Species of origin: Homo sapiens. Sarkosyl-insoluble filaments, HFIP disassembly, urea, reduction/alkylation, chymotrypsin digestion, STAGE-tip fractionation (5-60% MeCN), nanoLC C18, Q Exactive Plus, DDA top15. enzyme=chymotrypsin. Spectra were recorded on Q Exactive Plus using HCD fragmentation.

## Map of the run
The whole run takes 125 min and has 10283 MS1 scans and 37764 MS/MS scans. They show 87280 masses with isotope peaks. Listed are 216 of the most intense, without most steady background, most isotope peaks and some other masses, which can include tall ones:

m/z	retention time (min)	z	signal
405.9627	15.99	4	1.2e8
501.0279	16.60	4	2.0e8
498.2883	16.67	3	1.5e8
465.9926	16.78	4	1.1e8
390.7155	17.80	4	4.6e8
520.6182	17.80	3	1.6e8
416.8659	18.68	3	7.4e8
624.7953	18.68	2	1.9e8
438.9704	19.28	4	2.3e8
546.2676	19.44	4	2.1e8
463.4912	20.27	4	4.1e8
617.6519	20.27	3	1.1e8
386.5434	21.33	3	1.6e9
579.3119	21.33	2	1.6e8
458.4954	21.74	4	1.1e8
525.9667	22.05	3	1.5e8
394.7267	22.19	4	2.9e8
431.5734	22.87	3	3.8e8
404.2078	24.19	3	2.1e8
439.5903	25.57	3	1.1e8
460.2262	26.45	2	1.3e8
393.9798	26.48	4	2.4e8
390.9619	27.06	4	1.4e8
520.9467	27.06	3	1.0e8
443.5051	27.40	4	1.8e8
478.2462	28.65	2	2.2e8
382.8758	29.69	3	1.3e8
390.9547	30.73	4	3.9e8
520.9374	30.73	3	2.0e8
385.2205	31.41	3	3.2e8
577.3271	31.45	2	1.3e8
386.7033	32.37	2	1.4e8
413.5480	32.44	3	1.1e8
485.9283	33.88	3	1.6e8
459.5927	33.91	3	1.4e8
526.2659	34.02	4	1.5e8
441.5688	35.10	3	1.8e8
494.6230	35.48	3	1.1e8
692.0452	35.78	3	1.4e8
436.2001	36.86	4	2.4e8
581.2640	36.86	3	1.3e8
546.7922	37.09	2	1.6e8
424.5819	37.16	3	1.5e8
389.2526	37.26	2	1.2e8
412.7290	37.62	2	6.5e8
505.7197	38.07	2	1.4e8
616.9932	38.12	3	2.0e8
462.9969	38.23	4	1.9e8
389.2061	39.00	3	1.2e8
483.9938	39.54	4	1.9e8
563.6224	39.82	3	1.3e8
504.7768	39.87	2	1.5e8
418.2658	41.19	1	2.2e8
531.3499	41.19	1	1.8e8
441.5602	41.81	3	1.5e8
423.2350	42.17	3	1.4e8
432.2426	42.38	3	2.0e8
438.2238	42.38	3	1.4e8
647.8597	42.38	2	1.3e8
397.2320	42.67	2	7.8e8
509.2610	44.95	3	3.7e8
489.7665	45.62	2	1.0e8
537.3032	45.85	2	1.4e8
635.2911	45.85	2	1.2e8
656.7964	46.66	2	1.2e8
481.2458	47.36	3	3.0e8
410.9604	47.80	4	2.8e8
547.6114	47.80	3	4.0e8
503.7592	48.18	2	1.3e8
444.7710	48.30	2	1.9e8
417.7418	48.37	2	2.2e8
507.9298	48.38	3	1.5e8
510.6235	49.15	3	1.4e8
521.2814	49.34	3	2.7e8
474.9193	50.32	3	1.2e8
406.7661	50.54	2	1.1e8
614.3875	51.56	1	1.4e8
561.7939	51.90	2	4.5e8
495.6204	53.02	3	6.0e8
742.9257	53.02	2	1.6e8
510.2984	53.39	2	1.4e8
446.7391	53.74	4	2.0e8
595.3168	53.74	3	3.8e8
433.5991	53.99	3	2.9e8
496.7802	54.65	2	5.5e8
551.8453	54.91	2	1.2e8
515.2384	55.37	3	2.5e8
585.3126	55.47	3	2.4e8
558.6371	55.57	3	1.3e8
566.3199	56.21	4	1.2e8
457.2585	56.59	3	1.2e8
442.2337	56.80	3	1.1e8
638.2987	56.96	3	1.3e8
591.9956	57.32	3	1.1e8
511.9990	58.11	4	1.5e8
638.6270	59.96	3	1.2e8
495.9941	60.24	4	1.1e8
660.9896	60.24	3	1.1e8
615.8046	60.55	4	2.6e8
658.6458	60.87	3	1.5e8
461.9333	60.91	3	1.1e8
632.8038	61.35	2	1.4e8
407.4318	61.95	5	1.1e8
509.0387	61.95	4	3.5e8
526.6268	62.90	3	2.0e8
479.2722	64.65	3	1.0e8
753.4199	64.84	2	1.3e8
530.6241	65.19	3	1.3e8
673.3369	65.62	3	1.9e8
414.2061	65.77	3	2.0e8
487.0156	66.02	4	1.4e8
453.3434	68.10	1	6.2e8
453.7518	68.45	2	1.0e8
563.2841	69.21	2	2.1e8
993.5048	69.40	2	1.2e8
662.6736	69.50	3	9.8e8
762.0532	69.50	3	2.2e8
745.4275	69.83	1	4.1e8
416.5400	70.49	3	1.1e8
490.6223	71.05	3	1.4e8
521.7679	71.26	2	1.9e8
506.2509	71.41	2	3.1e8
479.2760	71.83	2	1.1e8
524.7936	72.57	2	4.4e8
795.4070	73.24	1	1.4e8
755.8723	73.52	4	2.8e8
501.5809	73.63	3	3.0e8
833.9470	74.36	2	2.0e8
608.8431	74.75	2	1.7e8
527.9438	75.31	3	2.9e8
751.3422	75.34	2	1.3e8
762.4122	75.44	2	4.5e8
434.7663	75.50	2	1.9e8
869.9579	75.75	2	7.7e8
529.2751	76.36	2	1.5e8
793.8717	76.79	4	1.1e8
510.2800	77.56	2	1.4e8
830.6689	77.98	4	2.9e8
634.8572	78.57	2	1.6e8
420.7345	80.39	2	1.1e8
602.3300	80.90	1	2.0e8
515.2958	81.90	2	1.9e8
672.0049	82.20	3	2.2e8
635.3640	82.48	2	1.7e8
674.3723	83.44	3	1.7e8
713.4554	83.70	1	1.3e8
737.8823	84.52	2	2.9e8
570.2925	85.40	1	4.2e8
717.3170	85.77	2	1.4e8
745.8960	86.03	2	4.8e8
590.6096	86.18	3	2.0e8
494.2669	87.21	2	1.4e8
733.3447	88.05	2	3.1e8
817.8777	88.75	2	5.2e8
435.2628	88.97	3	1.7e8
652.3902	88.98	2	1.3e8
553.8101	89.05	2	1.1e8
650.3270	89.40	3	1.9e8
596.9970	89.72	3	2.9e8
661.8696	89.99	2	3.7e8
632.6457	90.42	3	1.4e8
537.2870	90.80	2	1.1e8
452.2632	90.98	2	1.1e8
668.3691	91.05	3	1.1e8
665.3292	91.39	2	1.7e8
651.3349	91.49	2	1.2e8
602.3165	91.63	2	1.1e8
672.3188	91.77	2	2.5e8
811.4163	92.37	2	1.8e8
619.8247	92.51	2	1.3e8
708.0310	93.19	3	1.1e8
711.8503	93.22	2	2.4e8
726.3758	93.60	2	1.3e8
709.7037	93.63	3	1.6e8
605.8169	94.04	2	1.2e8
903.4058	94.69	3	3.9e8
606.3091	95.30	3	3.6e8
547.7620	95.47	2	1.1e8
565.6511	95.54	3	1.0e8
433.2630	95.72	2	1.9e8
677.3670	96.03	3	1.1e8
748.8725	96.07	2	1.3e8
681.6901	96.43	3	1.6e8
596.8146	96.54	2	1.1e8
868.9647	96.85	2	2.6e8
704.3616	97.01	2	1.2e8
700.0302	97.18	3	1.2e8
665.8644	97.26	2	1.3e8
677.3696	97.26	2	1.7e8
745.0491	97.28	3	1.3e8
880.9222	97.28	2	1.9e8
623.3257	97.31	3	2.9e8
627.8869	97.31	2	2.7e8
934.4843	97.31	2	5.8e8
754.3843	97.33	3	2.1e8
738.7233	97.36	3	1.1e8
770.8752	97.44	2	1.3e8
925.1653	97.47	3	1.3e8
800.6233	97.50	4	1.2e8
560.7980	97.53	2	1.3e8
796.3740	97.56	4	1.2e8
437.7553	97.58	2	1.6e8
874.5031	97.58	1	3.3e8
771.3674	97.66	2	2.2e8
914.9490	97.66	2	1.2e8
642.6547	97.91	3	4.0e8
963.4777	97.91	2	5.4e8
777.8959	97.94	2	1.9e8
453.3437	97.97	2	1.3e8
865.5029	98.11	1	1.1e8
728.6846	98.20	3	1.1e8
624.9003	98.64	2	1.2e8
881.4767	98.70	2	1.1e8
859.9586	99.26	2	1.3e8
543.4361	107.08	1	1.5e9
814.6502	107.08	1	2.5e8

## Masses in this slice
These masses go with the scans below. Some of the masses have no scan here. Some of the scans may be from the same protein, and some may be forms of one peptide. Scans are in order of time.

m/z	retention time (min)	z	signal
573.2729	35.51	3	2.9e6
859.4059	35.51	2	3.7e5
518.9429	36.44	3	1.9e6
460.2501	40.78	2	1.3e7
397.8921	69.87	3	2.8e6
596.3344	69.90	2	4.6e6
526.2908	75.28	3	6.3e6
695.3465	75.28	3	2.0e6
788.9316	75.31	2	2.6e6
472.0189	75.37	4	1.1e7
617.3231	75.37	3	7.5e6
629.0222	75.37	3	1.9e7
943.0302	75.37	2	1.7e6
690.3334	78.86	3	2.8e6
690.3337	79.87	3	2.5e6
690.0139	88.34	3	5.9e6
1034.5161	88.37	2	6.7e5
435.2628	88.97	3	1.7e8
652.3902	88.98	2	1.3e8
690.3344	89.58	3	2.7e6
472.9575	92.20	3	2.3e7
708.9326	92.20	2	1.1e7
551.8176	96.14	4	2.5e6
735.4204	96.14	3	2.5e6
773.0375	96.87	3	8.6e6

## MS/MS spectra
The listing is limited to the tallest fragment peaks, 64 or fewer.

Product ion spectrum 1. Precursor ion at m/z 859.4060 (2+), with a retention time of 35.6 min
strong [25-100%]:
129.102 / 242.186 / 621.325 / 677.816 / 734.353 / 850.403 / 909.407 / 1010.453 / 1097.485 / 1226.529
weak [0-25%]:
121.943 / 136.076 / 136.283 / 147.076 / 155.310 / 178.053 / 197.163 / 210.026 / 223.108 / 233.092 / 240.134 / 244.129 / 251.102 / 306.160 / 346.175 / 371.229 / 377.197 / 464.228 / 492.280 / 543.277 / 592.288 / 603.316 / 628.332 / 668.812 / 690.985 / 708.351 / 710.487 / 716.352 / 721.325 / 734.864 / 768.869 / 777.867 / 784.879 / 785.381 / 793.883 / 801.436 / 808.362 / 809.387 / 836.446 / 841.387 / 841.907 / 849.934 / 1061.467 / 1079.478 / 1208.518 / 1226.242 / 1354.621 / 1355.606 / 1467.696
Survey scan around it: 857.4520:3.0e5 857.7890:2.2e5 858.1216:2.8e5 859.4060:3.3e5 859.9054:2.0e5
Fragment ions:
m/z 306.160: y2 +RM
m/z 377.197: y3 +A
m/z 464.228: y4 +S
m/z 592.288: y5 +Q
m/z 721.325: y6 +E
m/z 808.362: y7 +S
m/z 909.407: y8 +T
m/z 1010.453: y9 +T
m/z 1097.485: y10 +S
m/z 1226.529: y11 +E
m/z 1354.621: y12 +K
m/z 677.816: y12^2
m/z 1467.696: y13 +L
m/z 734.353: y13^2
m/z 777.867: y14^2 +S
m/z 251.102: b2 +YS
m/z 492.280: b4 +LK
m/z 621.325: b5 +E
m/z 708.351: b6 +S
m/z 784.879: b14^2
m/z 1079.478: y10-H2O
m/z 1208.518: y11-H2O
m/z 668.812: y12-H2O^2
m/z 768.869: y14-H2O^2
m/z 233.092: b2-H2O
m/z 346.175: b3-H2O
m/z 603.316: b5-H2O
m/z 223.108: a2
m/z 850.403: precursor-H2O^2
m/z 242.186: int. LK
m/z 371.229: int. LKE
m/z 136.076: immonium Y
m/z 785.381: b14^2 13C
Assignment: YSLKESTTSEQSARM
Confidence: near certain, 99%

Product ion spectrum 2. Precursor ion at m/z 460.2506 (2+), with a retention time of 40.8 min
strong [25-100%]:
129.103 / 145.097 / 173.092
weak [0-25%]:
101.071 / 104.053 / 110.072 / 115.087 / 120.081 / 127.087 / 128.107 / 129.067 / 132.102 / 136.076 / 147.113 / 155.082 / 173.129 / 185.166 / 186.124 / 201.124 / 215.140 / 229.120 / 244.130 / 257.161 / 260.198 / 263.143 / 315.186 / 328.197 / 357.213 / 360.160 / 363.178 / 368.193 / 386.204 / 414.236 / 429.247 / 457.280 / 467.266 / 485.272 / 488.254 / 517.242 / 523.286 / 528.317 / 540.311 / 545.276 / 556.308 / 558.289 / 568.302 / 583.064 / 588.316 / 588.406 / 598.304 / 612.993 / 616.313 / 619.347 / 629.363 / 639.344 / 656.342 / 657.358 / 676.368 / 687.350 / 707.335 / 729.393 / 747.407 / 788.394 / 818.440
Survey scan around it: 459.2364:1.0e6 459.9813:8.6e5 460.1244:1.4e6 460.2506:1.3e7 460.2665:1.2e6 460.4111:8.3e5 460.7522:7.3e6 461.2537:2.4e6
Fragment ions:
m/z 132.102: y1 +L
m/z 263.143: y2 +M
m/z 619.347: y5 +KEV
m/z 676.368: y6 +G
m/z 747.407: y7 +A
m/z 818.440: y8 +A
m/z 173.092: b2 +TA
m/z 244.130: b3 +A
m/z 429.247: b5 +GK
m/z 558.289: b6 +E
m/z 657.358: b7 +V
m/z 788.394: b8 +M
m/z 729.393: y7-H2O
m/z 155.082: b2-H2O
m/z 639.344: b7-H2O
m/z 145.097: a2
m/z 629.363: a7
m/z 101.071: int. AG-CO
m/z 129.067: int. AG
m/z 186.124: int. GK
m/z 201.124: int. EV-CO
m/z 229.120: int. EV
m/z 257.161: int. AGK
m/z 328.197: int. AAGK
m/z 357.213: int. KEV
m/z 360.160: int. EVM
m/z 386.204: int. AGKE
m/z 414.236: int. GKEV
m/z 488.254: int. KEVM
m/z 104.053: immonium M
Assignment: TAAGKEVML
Confidence: near certain, 99%

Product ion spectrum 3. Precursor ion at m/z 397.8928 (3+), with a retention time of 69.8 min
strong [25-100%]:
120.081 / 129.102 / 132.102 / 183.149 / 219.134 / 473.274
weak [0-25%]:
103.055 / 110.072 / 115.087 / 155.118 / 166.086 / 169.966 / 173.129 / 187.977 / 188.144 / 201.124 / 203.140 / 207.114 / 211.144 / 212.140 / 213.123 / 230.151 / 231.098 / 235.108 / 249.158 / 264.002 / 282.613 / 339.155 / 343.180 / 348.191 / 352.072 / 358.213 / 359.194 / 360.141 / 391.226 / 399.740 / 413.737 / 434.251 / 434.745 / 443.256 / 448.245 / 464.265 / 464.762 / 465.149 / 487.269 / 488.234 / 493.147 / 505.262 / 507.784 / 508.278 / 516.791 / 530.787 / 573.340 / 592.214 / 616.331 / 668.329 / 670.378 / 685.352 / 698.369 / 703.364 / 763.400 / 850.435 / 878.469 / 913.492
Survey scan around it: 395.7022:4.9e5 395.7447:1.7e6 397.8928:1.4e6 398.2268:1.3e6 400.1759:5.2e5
Fragment ions:
m/z 132.102: y1 +L
m/z 219.134: y2 +S
m/z 230.151: b2 +KT
m/z 359.194: b3 +E
m/z 488.234: b4 +E
m/z 616.331: b5 +K
m/z 413.737: b7^2 +PI
m/z 487.269: b8^2 +F
m/z 530.787: b9^2 +S
m/z 201.124: y2-H2O
m/z 348.191: y3-H2O
m/z 212.140: b2-H2O
m/z 213.123: b2-NH3
m/z 358.213: int. PIF
m/z 360.141: int. TEE
m/z 120.081: immonium F
Assignment: KTEEKPIFSL
Confidence: near certain, 99%

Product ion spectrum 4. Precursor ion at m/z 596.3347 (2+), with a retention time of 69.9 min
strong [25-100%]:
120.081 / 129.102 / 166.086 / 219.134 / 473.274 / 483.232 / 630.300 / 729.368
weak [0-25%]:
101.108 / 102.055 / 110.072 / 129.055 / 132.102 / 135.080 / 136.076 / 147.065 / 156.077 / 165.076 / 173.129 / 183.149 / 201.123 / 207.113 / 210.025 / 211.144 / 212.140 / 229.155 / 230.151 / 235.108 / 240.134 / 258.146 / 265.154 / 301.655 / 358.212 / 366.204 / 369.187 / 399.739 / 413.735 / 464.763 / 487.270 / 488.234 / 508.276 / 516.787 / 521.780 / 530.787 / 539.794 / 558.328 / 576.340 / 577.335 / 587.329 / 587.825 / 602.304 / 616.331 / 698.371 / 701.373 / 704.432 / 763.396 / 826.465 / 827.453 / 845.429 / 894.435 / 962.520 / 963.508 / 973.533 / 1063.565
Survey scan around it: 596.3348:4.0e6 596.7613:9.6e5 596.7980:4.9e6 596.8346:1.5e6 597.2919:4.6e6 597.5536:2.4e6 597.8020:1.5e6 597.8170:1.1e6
The same neutral mass as scan 3, in a different charge state and at about the same time. Recurring here: scan 3's b2, b4, b5, b7^2, b8^2, b9^2, y1 and y2.
Fragment ions:
m/z 132.102: y1 +L
m/z 219.134: y2 +S
m/z 366.204: y3 +F
m/z 576.340: y5 +PI
m/z 704.432: y6 +K
m/z 962.520: y8 +EE
m/z 1063.565: y9 +T
m/z 230.151: b2 +KT
m/z 488.234: b4 +EE
m/z 616.331: b5 +K
m/z 826.465: b7 +PI
m/z 413.735: b7^2
m/z 973.533: b8 +F
m/z 487.270: b8^2
m/z 530.787: b9^2 +S
m/z 201.123: y2-H2O
m/z 558.328: y5-H2O
m/z 212.140: b2-H2O
m/z 521.780: b9-H2O^2
m/z 101.108: a1
m/z 587.329: precursor-H2O^2
m/z 587.825: precursor-NH3^2
m/z 358.212: int. PIF
m/z 102.055: immonium E
m/z 120.081: immonium F
Assignment: KTEEKPIFSL
Confidence: near certain, 99%

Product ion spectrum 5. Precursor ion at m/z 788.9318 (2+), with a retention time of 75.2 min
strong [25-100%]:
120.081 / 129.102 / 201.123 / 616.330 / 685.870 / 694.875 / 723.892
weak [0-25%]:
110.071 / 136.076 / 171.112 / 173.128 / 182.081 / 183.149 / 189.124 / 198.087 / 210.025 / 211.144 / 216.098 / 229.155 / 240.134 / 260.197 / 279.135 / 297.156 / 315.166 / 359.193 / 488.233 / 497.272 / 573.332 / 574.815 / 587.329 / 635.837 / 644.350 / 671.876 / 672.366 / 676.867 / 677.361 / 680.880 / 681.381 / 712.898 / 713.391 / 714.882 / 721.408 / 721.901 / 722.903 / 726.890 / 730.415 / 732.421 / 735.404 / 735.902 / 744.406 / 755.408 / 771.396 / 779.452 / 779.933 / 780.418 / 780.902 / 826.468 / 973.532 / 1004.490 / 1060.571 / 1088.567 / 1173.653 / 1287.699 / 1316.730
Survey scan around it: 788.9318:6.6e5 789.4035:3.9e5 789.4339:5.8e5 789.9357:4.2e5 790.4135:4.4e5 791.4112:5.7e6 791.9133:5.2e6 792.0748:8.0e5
Relative to scan 3, the neutral mass is about 385.19 Da heavier. Shared peaks include that scan's b3, b4 and b5.
Fragment ions:
m/z 189.124: y2 +VA
m/z 359.193: b3 +KTE
m/z 488.233: b4 +E
m/z 616.330: b5 +K
m/z 713.391: b6 +P
m/z 826.468: b7 +I
m/z 973.532: b8 +F
m/z 1060.571: b9 +S
m/z 1173.653: b10 +L
m/z 587.329: b10^2
m/z 1287.699: b11 +N
m/z 644.350: b11^2
m/z 694.875: b12^2 +T
m/z 744.406: b13^2 +V
m/z 171.112: y2-H2O
m/z 635.837: b11-NH3^2
m/z 685.870: b12-H2O^2
m/z 735.404: b13-H2O^2
m/z 735.902: b13-NH3^2
m/z 779.933: precursor-H2O^2
m/z 780.418: precursor-NH3^2
m/z 297.156: int. SLN-H2O
m/z 315.166: int. SLN
m/z 120.081: immonium F
Assignment: KTEEKPIFSLNTVA
Confidence: near certain, 99%

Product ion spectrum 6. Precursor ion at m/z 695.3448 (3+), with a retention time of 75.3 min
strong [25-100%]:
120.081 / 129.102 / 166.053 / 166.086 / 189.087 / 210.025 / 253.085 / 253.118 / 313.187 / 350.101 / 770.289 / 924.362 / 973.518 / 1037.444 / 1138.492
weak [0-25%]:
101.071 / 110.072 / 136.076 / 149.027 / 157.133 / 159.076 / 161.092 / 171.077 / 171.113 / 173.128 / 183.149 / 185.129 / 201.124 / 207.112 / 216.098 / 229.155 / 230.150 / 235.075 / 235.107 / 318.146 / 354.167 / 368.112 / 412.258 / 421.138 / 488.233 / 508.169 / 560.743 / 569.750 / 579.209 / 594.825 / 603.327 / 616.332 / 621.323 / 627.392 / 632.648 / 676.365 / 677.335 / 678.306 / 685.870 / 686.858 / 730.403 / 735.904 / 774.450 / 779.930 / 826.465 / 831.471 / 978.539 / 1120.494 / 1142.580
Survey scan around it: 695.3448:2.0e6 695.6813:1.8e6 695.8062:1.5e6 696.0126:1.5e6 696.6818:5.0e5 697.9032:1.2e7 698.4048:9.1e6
Relative to scan 5, the neutral mass is about 507.16 Da heavier. The two peak together, so the shorter may have broken off the longer in the ion source. Recurring here: scan 5's b4, b5 and b7.
Fragment ions:
m/z 166.053: y1 +M[+15.9949]
m/z 253.085: y2 +S
m/z 368.112: y3 +D
m/z 230.150: b2 +KT
m/z 488.233: b4 +EE
m/z 616.332: b5 +K
m/z 826.465: b7 +PI
m/z 779.930: b14^2
m/z 189.087: y2-CH4SO
m/z 235.075: y2-H2O
m/z 350.101: y3-H2O
m/z 421.138: y4-H2O
m/z 508.169: y5-H2O
m/z 579.209: y6-H2O
m/z 685.870: b12-H2O^2
m/z 120.081: immonium F
Assignment: KTEEKPIFSLNTVASADSM[+15.9949]
Confidence: near certain, 99%

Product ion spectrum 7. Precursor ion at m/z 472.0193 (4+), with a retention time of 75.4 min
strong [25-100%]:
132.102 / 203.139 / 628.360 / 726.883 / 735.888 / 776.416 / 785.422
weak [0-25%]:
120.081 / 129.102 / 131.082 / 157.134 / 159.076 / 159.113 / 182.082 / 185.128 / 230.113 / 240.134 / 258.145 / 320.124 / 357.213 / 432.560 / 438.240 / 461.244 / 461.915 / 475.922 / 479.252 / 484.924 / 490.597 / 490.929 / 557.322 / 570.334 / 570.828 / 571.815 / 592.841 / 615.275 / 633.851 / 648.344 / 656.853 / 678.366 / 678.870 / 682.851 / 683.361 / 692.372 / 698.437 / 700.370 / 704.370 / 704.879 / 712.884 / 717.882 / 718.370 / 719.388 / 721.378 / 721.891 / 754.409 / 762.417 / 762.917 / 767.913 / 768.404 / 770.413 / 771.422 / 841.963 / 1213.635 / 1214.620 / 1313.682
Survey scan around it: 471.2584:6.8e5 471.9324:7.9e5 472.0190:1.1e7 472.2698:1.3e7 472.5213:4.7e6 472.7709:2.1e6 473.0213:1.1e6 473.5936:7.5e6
Fragment ions:
m/z 132.102: y1 +L
m/z 203.139: y2 +A
m/z 258.145: b2 +KE
m/z 357.213: b3 +V
m/z 570.334: b5 +GR
m/z 698.437: b6 +K
m/z 570.828: b10^2
m/z 656.853: b12^2 +GD
m/z 438.240: b12^3
m/z 692.372: b13^2 +A
m/z 461.915: b13^3
m/z 735.888: b14^2 +S
m/z 490.929: b14^3
m/z 785.422: b15^2 +V
m/z 841.963: b16^2 +I
m/z 185.128: y2-H2O
m/z 240.134: b2-H2O
m/z 648.344: b12-NH3^2
m/z 683.361: b13-H2O^2
m/z 726.883: b14-H2O^2
m/z 776.416: b15-H2O^2
m/z 131.082: int. AS-CO
m/z 159.076: int. AS
m/z 320.124: int. FGD
m/z 615.275: int. PPTFGD
m/z 120.081: immonium F
Assignment: KEVGRKPPTFGDASVIAL
Confidence: near certain, 99%

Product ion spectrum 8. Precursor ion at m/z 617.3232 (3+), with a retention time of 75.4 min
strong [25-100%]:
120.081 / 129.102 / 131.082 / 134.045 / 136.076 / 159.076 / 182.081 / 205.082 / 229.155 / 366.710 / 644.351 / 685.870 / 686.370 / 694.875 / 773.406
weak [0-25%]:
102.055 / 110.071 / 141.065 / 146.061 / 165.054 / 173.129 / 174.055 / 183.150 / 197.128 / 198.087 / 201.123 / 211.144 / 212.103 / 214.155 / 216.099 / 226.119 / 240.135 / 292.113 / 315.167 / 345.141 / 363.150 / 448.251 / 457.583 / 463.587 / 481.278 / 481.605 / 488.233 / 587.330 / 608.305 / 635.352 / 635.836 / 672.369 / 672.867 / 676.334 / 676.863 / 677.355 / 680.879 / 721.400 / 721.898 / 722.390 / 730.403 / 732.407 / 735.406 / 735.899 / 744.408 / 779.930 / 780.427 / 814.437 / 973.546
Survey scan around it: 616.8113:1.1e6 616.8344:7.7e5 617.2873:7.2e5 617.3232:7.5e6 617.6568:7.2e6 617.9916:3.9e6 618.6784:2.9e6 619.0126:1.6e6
Relative to scan 5, the neutral mass is about 273.10 Da heavier. Recurring here: scan 5's b4, b8, b10^2, b11^2, b12^2 and b13^2.
Fragment ions:
m/z 134.045: y1 +D
m/z 205.082: y2 +A
m/z 292.113: y3 +S
m/z 363.150: y4 +A
m/z 488.233: b4
m/z 973.546: b8
m/z 587.330: b10^2 +SL
m/z 644.351: b11^2 +N
m/z 694.875: b12^2 +T
m/z 744.408: b13^2 +V
m/z 779.930: b14^2 +A
m/z 345.141: y4-H2O
m/z 672.867: y13-H2O^2
m/z 635.352: b11-H2O^2
m/z 635.836: b11-NH3^2
m/z 685.870: b12-H2O^2
m/z 686.370: b12-NH3^2
m/z 735.406: b13-H2O^2
m/z 735.899: b13-NH3^2
m/z 814.437: b15-H2O^2
m/z 131.082: int. AS-CO
m/z 141.065: int. AS-H2O
m/z 159.076: int. AS
m/z 173.129: int. SL-CO
m/z 183.150: int. PI-CO
m/z 198.087: int. NT-H2O
m/z 201.123: int. SL
m/z 211.144: int. PI
m/z 216.099: int. NT
m/z 315.167: int. SLN
m/z 672.369: int. PIFSLN
m/z 102.055: immonium E
m/z 120.081: immonium F
m/z 780.427: b14^2 13C
Assignment: KTEEKPIFSLNTVASAD
Confidence: near certain, 99%

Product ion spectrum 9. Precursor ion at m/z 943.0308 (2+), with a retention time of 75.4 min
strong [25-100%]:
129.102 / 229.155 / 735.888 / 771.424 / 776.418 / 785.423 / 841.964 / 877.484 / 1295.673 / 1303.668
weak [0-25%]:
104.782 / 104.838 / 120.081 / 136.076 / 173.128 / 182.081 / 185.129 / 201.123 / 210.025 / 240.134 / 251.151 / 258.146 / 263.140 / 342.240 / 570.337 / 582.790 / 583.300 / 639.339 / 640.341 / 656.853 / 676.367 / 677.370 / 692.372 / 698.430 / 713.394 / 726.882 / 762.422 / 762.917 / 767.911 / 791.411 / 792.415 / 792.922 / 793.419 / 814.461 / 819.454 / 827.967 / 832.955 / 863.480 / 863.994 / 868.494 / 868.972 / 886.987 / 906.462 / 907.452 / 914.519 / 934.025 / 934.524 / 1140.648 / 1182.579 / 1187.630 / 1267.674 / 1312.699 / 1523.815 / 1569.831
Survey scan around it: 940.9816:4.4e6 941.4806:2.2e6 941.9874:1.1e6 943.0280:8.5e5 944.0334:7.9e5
The same neutral mass as scan 7, at another charge and at about the same time. Recurring here: that scan's b2, b5, b6, b12^2, b13^2, b14^2, b15^2 and b16^2.
Fragment ions:
m/z 1187.630: y12
m/z 814.461: y16^2
m/z 258.146: b2 +KE
m/z 570.337: b5 +VGR
m/z 698.430: b6 +K
m/z 1140.648: b10
m/z 1312.699: b12 +GD
m/z 656.853: b12^2
m/z 692.372: b13^2 +A
m/z 735.888: b14^2 +S
m/z 1569.831: b15 +V
m/z 785.423: b15^2
m/z 841.964: b16^2 +I
m/z 877.484: b17^2 +A
m/z 185.129: y2-H2O
m/z 240.134: b2-H2O
m/z 1295.673: b12-NH3
m/z 726.882: b14-H2O^2
m/z 776.418: b15-H2O^2
m/z 832.955: b16-H2O^2
m/z 868.972: b17-NH3^2
m/z 934.025: precursor-H2O^2
m/z 934.524: precursor-NH3^2
m/z 120.081: immonium F
Assignment: KEVGRKPPTFGDASVIAL
Confidence: near certain, 99%

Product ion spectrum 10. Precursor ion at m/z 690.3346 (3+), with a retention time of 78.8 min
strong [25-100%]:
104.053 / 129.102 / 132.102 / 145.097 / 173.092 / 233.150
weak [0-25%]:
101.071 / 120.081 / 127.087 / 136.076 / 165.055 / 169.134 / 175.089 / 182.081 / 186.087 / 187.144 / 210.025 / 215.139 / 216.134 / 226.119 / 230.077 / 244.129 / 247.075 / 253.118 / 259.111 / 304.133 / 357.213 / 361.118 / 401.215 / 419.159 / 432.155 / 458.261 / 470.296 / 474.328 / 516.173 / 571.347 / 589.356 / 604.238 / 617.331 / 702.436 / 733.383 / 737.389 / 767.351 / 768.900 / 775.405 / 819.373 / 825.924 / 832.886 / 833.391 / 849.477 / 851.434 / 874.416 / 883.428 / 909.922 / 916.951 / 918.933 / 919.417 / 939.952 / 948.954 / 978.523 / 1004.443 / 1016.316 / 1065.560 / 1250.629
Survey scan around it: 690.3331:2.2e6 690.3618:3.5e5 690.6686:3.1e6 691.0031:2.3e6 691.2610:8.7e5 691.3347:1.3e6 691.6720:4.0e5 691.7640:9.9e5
Fragment ions:
m/z 132.102: y1 +L
m/z 233.150: y2 +T
m/z 474.328: y4 +KL
m/z 589.356: y5 +D
m/z 702.436: y6 +I
m/z 849.477: y7 +M[+15.9949]
m/z 978.523: y8 +E
m/z 1065.560: y9 +S
m/z 1250.629: y11 +NA
m/z 733.383: y13^2 +SK
m/z 768.900: y14^2 +A
m/z 825.924: y15^2 +N
m/z 883.428: y16^2 +D
m/z 948.954: y17^2 +M
m/z 173.092: b2 +TA
m/z 304.133: b3 +M
m/z 419.159: b4 +D
m/z 604.238: b6 +NA
m/z 819.373: b8 +SK
m/z 1004.443: b10 +NA
m/z 918.933: b17^2
m/z 215.139: y2-H2O
m/z 571.347: y5-H2O
m/z 851.434: y16-CH4SO^2
m/z 939.952: y17-H2O^2
m/z 516.173: b5-NH3
m/z 909.922: b17-H2O^2
m/z 145.097: a2
m/z 186.087: int. NA
m/z 216.134: int. SK
m/z 230.077: int. DN
m/z 244.129: int. DK
m/z 247.075: int. MD
m/z 357.213: int. IDK
m/z 361.118: int. MDN
m/z 401.215: int. NASK
m/z 432.155: int. AMDN
m/z 458.261: int. DKLT
m/z 470.296: int. IDKL
m/z 104.053: immonium M
Assignment: TAMDNASKNASEM[+15.9949]IDKLTL
Confidence: near certain, 99%

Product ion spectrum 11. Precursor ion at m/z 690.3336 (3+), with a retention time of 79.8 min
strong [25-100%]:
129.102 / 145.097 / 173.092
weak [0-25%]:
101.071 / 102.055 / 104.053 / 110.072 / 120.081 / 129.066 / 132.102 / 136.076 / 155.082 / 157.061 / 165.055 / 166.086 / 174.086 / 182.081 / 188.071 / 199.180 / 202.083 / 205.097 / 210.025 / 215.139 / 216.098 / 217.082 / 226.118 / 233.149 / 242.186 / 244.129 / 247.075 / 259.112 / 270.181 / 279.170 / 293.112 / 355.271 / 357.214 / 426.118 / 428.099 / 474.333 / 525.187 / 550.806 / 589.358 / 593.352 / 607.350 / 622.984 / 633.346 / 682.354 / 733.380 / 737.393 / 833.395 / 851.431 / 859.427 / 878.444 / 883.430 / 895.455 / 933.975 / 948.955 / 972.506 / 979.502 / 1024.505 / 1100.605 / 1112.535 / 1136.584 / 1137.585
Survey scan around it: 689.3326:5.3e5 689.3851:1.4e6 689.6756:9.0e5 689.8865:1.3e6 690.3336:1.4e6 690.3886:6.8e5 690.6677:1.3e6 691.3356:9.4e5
Same precursor as scan 10. Shared peaks include scan 10's b2, y1, y2, y4, y5, y13^2, y16^2 and y17^2.
Fragment ions:
m/z 132.102: y1 +L
m/z 233.149: y2 +T
m/z 474.333: y4 +KL
m/z 589.358: y5 +D
m/z 1136.584: y10
m/z 733.380: y13^2 +SKN
m/z 883.430: y16^2 +DNA
m/z 948.955: y17^2 +M
m/z 173.092: b2 +TA
m/z 215.139: y2-H2O
m/z 851.431: y16-CH4SO^2
m/z 155.082: b2-H2O
m/z 145.097: a2
m/z 357.214: int. IDK
m/z 102.055: immonium E
m/z 104.053: immonium M
Assignment: TAMDNASKNASEM[+15.9949]IDKLTL
Confidence: very likely, 90%

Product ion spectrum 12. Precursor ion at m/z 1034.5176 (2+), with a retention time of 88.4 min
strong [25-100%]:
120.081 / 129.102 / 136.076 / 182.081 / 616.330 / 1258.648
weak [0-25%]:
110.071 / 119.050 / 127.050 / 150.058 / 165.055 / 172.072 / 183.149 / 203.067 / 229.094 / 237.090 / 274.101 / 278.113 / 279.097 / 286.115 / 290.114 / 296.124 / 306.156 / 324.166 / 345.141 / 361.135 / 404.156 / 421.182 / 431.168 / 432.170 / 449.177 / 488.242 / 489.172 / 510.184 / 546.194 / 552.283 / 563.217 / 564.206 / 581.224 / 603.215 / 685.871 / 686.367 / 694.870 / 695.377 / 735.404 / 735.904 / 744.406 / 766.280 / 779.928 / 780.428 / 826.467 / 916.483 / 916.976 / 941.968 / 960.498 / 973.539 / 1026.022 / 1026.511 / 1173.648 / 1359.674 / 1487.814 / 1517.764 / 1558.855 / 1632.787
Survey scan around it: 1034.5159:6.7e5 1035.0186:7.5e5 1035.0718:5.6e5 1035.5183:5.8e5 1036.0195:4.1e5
Relative to scan 6, this peptide measures about 15.99 Da lighter. The peaks in common include scan 6's b4, b5, b7 and b14^2. Shifted by that mass: that scan's y1 to 150.058, y2 to 237.090.
Fragment ions:
m/z 150.058: y1 +M
m/z 237.090: y2 +S
m/z 510.184: y5 +SAD
m/z 581.224: y6 +A
m/z 488.242: b4
m/z 616.330: b5 +K
m/z 826.467: b7 +PI
m/z 973.539: b8 +F
m/z 1173.648: b10 +SL
m/z 694.870: b12^2 +NT
m/z 1487.814: b13 +V
m/z 744.406: b13^2
m/z 1558.855: b14 +A
m/z 779.928: b14^2
m/z 916.483: b17^2 +SAD
m/z 563.217: y6-H2O
m/z 695.377: b6-H2O
m/z 685.871: b12-H2O^2
m/z 686.367: b12-NH3^2
m/z 735.404: b13-H2O^2
m/z 735.904: b13-NH3^2
m/z 1026.022: precursor-NH3^2
m/z 274.101: int. SAD
m/z 345.141: int. ASAD
m/z 361.135: int. SADS
m/z 120.081: immonium F
m/z 780.428: b14^2 13C
m/z 916.976: b17^2 13C
Assignment: KTEEKPIFSLNTVASADSM
Confidence: near certain, 99%

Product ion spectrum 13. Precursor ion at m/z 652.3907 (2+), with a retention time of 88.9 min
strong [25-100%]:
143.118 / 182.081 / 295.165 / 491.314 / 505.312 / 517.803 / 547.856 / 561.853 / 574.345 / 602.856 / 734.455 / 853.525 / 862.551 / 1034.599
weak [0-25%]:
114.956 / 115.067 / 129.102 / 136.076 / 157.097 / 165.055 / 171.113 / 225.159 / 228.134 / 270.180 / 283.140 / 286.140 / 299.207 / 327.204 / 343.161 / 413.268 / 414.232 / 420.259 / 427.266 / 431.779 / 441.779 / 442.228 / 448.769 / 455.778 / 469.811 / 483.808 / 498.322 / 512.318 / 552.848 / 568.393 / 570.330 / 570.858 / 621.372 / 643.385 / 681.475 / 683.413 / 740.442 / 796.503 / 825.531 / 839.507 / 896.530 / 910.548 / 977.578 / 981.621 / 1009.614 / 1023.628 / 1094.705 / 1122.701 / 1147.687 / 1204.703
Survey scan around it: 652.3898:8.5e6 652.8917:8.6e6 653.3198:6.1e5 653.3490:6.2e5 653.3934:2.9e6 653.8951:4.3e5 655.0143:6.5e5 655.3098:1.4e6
Fragment ions:
m/z 182.081: y1 +Y
m/z 295.165: y2 +L
m/z 621.372: y5 +RGI
m/z 734.455: y6 +I
m/z 862.551: y7 +K
m/z 431.779: y7^2
m/z 977.578: y8 +D
m/z 1034.599: y9 +G
m/z 517.803: y9^2
m/z 1147.687: y10 +I
m/z 574.345: y10^2
m/z 1204.703: y11 +G
m/z 602.856: y11^2
m/z 157.097: b2 +VG
m/z 270.180: b3 +I
m/z 327.204: b4 +G
m/z 442.228: b5 +D
m/z 570.330: b6 +K
m/z 683.413: b7 +I
m/z 839.507: b8 +R
m/z 420.259: b8^2
m/z 896.530: b9 +G
m/z 448.769: b9^2
m/z 1009.614: b10 +I
m/z 505.312: b10^2
m/z 1122.701: b11 +L
m/z 561.853: b11^2
m/z 552.848: b11-H2O^2
m/z 129.102: a2
m/z 299.207: a4
m/z 414.232: a5
m/z 981.621: a10
m/z 1094.705: a11
m/z 643.385: precursor-H2O^2
m/z 143.118: int. GI-CO
m/z 171.113: int. GI
m/z 228.134: int. GIG
m/z 286.140: int. IGD
m/z 343.161: int. GIGD
m/z 136.076: immonium Y
Assignment: VGIGDKIRGILY
Confidence: near certain, 99%

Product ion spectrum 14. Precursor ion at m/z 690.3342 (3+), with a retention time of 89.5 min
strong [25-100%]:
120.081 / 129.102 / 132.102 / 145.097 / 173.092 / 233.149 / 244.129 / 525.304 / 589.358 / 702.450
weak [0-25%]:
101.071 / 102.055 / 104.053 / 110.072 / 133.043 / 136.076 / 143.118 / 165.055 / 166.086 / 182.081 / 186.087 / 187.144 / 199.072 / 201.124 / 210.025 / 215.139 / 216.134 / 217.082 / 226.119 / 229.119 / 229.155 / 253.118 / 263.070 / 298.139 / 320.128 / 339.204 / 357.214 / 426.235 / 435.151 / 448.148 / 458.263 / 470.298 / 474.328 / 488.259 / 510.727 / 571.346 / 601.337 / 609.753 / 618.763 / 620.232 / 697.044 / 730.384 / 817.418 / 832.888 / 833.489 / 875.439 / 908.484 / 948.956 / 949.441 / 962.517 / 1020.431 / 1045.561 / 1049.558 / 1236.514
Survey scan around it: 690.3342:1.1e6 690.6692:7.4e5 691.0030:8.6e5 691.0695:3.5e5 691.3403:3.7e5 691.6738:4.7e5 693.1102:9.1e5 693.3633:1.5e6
Same precursor as scan 10, but 11 min later. A modification may sit on another residue here, which would move the fragments between the two sites. Shared peaks include scan 10's b2, y1, y2, y4, y5, y6 and y17^2.
Fragment ions:
m/z 132.102: y1 +L
m/z 233.149: y2 +T
m/z 474.328: y4 +KL
m/z 589.358: y5 +D
m/z 702.450: y6 +I
m/z 833.489: y7 +M
m/z 962.517: y8 +E
m/z 1049.558: y9 +S
m/z 875.439: y16^2
m/z 948.956: y17^2 +M[+15.9949]
m/z 173.092: b2 +TA
m/z 320.128: b3 +M[+15.9949]
m/z 435.151: b4 +D
m/z 620.232: b6 +NA
m/z 1020.431: b10
m/z 510.727: b10^2
m/z 1236.514: b12 +SE
m/z 618.763: b12^2
m/z 215.139: y2-H2O
m/z 229.155: y4-NH3^2
m/z 571.346: y5-H2O
m/z 609.753: b12-H2O^2
m/z 145.097: a2
m/z 186.087: int. NA
m/z 199.072: int. SE-H2O
m/z 201.124: int. ID-CO
m/z 216.134: int. SK
m/z 217.082: int. SE
m/z 229.119: int. ID
m/z 244.129: int. DK
m/z 263.070: int. M[+15.9949]D
m/z 357.214: int. IDK
m/z 448.148: int. AM[+15.9949]DN
m/z 458.263: int. DKLT
m/z 470.298: int. IDKL
m/z 102.055: immonium E
m/z 104.053: immonium M
Assignment: TAM[+15.9949]DNASKNASEMIDKLTL
Confidence: near certain, 99%

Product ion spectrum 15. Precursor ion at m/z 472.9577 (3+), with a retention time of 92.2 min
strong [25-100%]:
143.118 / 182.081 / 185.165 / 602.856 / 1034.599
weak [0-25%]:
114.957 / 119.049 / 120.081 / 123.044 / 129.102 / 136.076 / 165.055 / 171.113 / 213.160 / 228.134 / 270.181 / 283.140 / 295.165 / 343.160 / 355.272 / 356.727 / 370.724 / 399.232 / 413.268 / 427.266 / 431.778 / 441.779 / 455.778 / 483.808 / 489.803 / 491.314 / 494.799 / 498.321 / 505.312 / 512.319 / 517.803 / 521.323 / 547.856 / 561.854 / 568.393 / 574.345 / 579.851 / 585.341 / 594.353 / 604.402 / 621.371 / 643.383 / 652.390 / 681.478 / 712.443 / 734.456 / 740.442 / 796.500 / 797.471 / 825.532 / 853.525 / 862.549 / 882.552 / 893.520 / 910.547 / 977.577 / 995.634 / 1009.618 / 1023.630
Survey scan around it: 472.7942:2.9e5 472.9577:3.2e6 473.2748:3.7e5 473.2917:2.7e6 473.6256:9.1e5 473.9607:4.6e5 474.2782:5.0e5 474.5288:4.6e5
Relative to scan 13, the neutral mass is about 113.08 Da heavier. Shared peaks include scan 13's y6, y7, y7^2, y8, y9, y9^2, y10^2 and y11^2. Moved by the same mass, divided by the ion's charge: that scan's b2 to 270.181 (b3 here), b9 to 1009.618 (b10 here), b9^2 to 505.312 (b10^2 here), b10^2 to 561.854 (b11^2 here).
Fragment ions:
m/z 182.081: y1 +Y
m/z 295.165: y2 +L
m/z 621.371: y5 +RGI
m/z 734.456: y6 +I
m/z 862.549: y7 +K
m/z 431.778: y7^2
m/z 977.577: y8 +D
m/z 1034.599: y9 +G
m/z 517.803: y9^2
m/z 574.345: y10^2 +I
m/z 602.856: y11^2 +G
m/z 652.390: y12^2 +V
m/z 213.160: b2 +LV
m/z 270.181: b3 +G
m/z 1009.618: b10
m/z 505.312: b10^2
m/z 561.854: b11^2 +I
m/z 643.383: y12-H2O^2
m/z 185.165: a2
m/z 143.118: int. GI-CO
m/z 171.113: int. GI
m/z 228.134: int. GIG
m/z 343.160: int. GIGD
m/z 136.076: immonium Y
Assignment: LVGIGDKIRGILY
Confidence: near certain, 99%

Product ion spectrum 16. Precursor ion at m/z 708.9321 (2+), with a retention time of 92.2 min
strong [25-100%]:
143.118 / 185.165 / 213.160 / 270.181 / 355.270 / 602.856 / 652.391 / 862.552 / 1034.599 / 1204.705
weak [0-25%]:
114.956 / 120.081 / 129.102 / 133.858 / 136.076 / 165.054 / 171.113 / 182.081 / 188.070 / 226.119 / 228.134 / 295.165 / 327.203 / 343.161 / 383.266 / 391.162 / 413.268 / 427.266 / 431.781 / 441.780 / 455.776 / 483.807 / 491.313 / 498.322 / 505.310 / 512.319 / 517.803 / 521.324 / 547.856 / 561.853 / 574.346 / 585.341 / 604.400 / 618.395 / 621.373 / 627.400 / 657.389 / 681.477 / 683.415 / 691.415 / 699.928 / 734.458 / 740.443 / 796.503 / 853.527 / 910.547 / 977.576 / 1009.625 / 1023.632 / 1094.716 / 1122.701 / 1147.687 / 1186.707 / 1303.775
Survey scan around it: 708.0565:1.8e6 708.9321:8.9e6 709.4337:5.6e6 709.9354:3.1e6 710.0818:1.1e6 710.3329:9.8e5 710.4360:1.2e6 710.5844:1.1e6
The same neutral mass as scan 15, in a different charge state and at about the same time. The peaks in common include scan 15's y7, y7^2, y8, y9, y9^2, y10^2, y11^2 and y12^2.
Fragment ions:
m/z 182.081: y1 +Y
m/z 295.165: y2 +L
m/z 621.373: y5 +RGI
m/z 734.458: y6 +I
m/z 862.552: y7 +K
m/z 431.781: y7^2
m/z 977.576: y8 +D
m/z 1034.599: y9 +G
m/z 517.803: y9^2
m/z 1147.687: y10 +I
m/z 574.346: y10^2
m/z 1204.705: y11 +G
m/z 602.856: y11^2
m/z 1303.775: y12 +V
m/z 652.391: y12^2
m/z 213.160: b2 +LV
m/z 270.181: b3 +G
m/z 383.266: b4 +I
m/z 683.415: b7 +GDK
m/z 1009.625: b10 +IRG
m/z 505.310: b10^2
m/z 1122.701: b11 +I
m/z 561.853: b11^2
m/z 618.395: b12^2 +L
m/z 185.165: a2
m/z 355.270: a4
m/z 699.928: precursor-H2O^2
m/z 143.118: int. GI-CO
m/z 171.113: int. GI
m/z 228.134: int. GIG
m/z 327.203: int. VGIG
m/z 343.161: int. GIGD
m/z 136.076: immonium Y
Assignment: LVGIGDKIRGILY
Confidence: near certain, 99%

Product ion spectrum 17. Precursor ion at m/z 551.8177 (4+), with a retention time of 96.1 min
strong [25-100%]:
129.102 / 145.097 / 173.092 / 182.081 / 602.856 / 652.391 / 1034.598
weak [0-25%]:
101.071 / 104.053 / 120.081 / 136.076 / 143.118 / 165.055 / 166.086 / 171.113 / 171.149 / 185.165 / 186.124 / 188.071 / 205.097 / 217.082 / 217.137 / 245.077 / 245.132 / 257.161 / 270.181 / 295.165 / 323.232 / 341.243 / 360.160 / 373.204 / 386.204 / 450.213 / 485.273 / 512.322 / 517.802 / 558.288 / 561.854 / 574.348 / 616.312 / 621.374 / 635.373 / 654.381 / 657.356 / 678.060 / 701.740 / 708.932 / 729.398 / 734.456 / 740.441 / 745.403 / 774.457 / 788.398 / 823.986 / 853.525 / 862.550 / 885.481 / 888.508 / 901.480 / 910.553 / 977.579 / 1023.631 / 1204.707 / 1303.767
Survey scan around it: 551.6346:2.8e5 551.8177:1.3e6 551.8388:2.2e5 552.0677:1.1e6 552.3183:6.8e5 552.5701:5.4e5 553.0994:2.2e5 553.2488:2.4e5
Compared with scan 15, the neutral mass is about 787.39 Da heavier. Recurring here: that scan's y6, y7, y8, y9, y9^2, y10^2, y11^2 and y12^2.
Fragment ions:
m/z 182.081: y1 +Y
m/z 295.165: y2 +L
m/z 621.374: y5 +RGI
m/z 734.456: y6 +I
m/z 862.550: y7 +K
m/z 977.579: y8 +D
m/z 1034.598: y9 +G
m/z 517.802: y9^2
m/z 574.348: y10^2 +I
m/z 1204.707: y11 +G
m/z 602.856: y11^2
m/z 1303.767: y12 +V
m/z 652.391: y12^2
m/z 708.932: y13^2 +L
m/z 774.457: y14^2 +M
m/z 823.986: y15^2 +V
m/z 888.508: y16^2 +E
m/z 635.373: y17^3 +K
m/z 654.381: y18^3 +G
m/z 678.060: y19^3 +A
m/z 701.740: y20^3 +A
m/z 173.092: b2 +TA
m/z 558.288: b6
m/z 657.356: b7 +V
m/z 788.398: b8 +M
m/z 901.480: b9 +L
m/z 145.097: a2
m/z 143.118: int. GI-CO
m/z 171.113: int. GI
m/z 186.124: int. GK
m/z 217.137: int. ML-CO
m/z 245.132: int. ML
m/z 257.161: int. AGK
m/z 270.181: int. LVG
m/z 360.160: int. EVM
m/z 386.204: int. AGKE
m/z 104.053: immonium M
m/z 136.076: immonium Y
Assignment: TAAGKEVMLVGIGDKIRGILY
Confidence: near certain, 99%

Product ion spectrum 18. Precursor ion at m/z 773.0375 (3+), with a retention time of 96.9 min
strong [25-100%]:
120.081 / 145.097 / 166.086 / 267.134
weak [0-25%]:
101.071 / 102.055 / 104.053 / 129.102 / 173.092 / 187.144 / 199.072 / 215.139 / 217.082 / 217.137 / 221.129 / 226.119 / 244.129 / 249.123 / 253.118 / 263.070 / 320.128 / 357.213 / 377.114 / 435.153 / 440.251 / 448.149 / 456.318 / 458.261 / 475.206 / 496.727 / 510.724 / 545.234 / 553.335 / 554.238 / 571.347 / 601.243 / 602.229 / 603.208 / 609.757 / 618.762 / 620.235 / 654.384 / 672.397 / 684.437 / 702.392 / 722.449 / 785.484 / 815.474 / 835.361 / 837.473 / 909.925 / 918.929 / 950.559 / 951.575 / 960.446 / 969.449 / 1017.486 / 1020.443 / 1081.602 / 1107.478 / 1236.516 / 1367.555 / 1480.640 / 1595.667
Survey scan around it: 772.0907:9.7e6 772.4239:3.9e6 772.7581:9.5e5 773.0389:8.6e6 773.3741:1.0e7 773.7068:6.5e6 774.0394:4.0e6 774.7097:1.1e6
Compared with scan 10, the neutral mass is about 248.11 Da heavier. Recurring here: scan 10's b2 and b17^2. Shifted by that mass: that scan's y4 to 722.449 (y6 here), y5 to 837.473 (y7 here), y6 to 950.559 (y8 here).
Fragment ions:
m/z 166.086: y1 +F
m/z 267.134: y2 +T
m/z 722.449: y6
m/z 837.473: y7 +D
m/z 950.559: y8 +I
m/z 1081.602: y9 +M
m/z 173.092: b2 +TA
m/z 320.128: b3 +M[+15.9949]
m/z 435.153: b4 +D
m/z 620.235: b6 +NA
m/z 835.361: b8 +SK
m/z 475.206: b9^2 +N
m/z 1020.443: b10 +A
m/z 510.724: b10^2
m/z 1107.478: b11 +S
m/z 554.238: b11^2
m/z 1236.516: b12 +E
m/z 618.762: b12^2
m/z 1367.555: b13 +M
m/z 1480.640: b14 +I
m/z 1595.667: b15 +D
m/z 918.929: b17^2 +KL
m/z 969.449: b18^2 +T
m/z 249.123: y2-H2O
m/z 602.229: b6-H2O
m/z 603.208: b6-NH3
m/z 545.234: b11-H2O^2
m/z 609.757: b12-H2O^2
m/z 909.925: b17-H2O^2
m/z 960.446: b18-H2O^2
m/z 1017.486: b19-NH3^2
m/z 145.097: a2
m/z 187.144: int. LT-CO
m/z 199.072: int. SE-H2O
m/z 215.139: int. LT
m/z 217.082: int. SE
m/z 244.129: int. DK
m/z 263.070: int. M[+15.9949]D
m/z 357.213: int. IDK
m/z 377.114: int. M[+15.9949]DN
m/z 448.149: int. AM[+15.9949]DN
m/z 456.318: int. KLTL
m/z 458.261: int. DKLT
m/z 102.055: immonium E
m/z 104.053: immonium M
m/z 120.081: immonium F
Assignment: TAM[+15.9949]DNASKNASEMIDKLTLTF
Confidence: near certain, 99%

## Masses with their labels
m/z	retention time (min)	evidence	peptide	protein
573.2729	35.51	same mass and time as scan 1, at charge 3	YSLKESTTSEQSARM	ATP5F1C
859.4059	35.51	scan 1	YSLKESTTSEQSARM	ATP5F1C
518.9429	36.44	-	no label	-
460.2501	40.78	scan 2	TAAGKEVML	ATP5F1C
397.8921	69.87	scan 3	KTEEKPIFSL	ATP5F1C
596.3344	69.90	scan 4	KTEEKPIFSL	ATP5F1C
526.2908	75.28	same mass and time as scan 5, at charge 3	KTEEKPIFSLNTVA	ATP5F1C
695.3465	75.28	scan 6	KTEEKPIFSLNTVASADSM[+15.9949]	ATP5F1C
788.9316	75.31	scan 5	KTEEKPIFSLNTVA	ATP5F1C
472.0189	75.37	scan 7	KEVGRKPPTFGDASVIAL	ATP5F1C
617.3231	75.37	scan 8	KTEEKPIFSLNTVASAD	ATP5F1C
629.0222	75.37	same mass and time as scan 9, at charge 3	KEVGRKPPTFGDASVIAL	ATP5F1C
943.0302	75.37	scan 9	KEVGRKPPTFGDASVIAL	ATP5F1C
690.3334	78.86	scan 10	TAMDNASKNASEM[+15.9949]IDKLTL	ATP5F1C
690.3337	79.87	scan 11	TAMDNASKNASEM[+15.9949]IDKLTL	ATP5F1C
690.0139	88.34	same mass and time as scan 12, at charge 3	KTEEKPIFSLNTVASADSM	ATP5F1C
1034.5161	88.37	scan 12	KTEEKPIFSLNTVASADSM	ATP5F1C
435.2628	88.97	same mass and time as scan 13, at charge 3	VGIGDKIRGILY	ATP5F1C
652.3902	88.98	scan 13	VGIGDKIRGILY	ATP5F1C
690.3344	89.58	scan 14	TAM[+15.9949]DNASKNASEMIDKLTL	ATP5F1C
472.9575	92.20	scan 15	LVGIGDKIRGILY	ATP5F1C
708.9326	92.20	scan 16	LVGIGDKIRGILY	ATP5F1C
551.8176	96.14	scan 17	TAAGKEVMLVGIGDKIRGILY	ATP5F1C
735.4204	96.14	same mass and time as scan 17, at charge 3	TAAGKEVMLVGIGDKIRGILY	ATP5F1C
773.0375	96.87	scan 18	TAM[+15.9949]DNASKNASEMIDKLTLTF	ATP5F1C

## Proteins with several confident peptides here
- Scans 1, 2, 3, 4, 5, 6, 7, 8, 9, 10, 11, 12, 13, 14, 15, 16, 17 and 18: 12 peptides of ATP synthase F(1) complex subunit gamma, mitochondrial (ATP5F1C, P36542). These scans cover residues 122-142, 154-171, 197-215 and 240-275 of its 298 residues.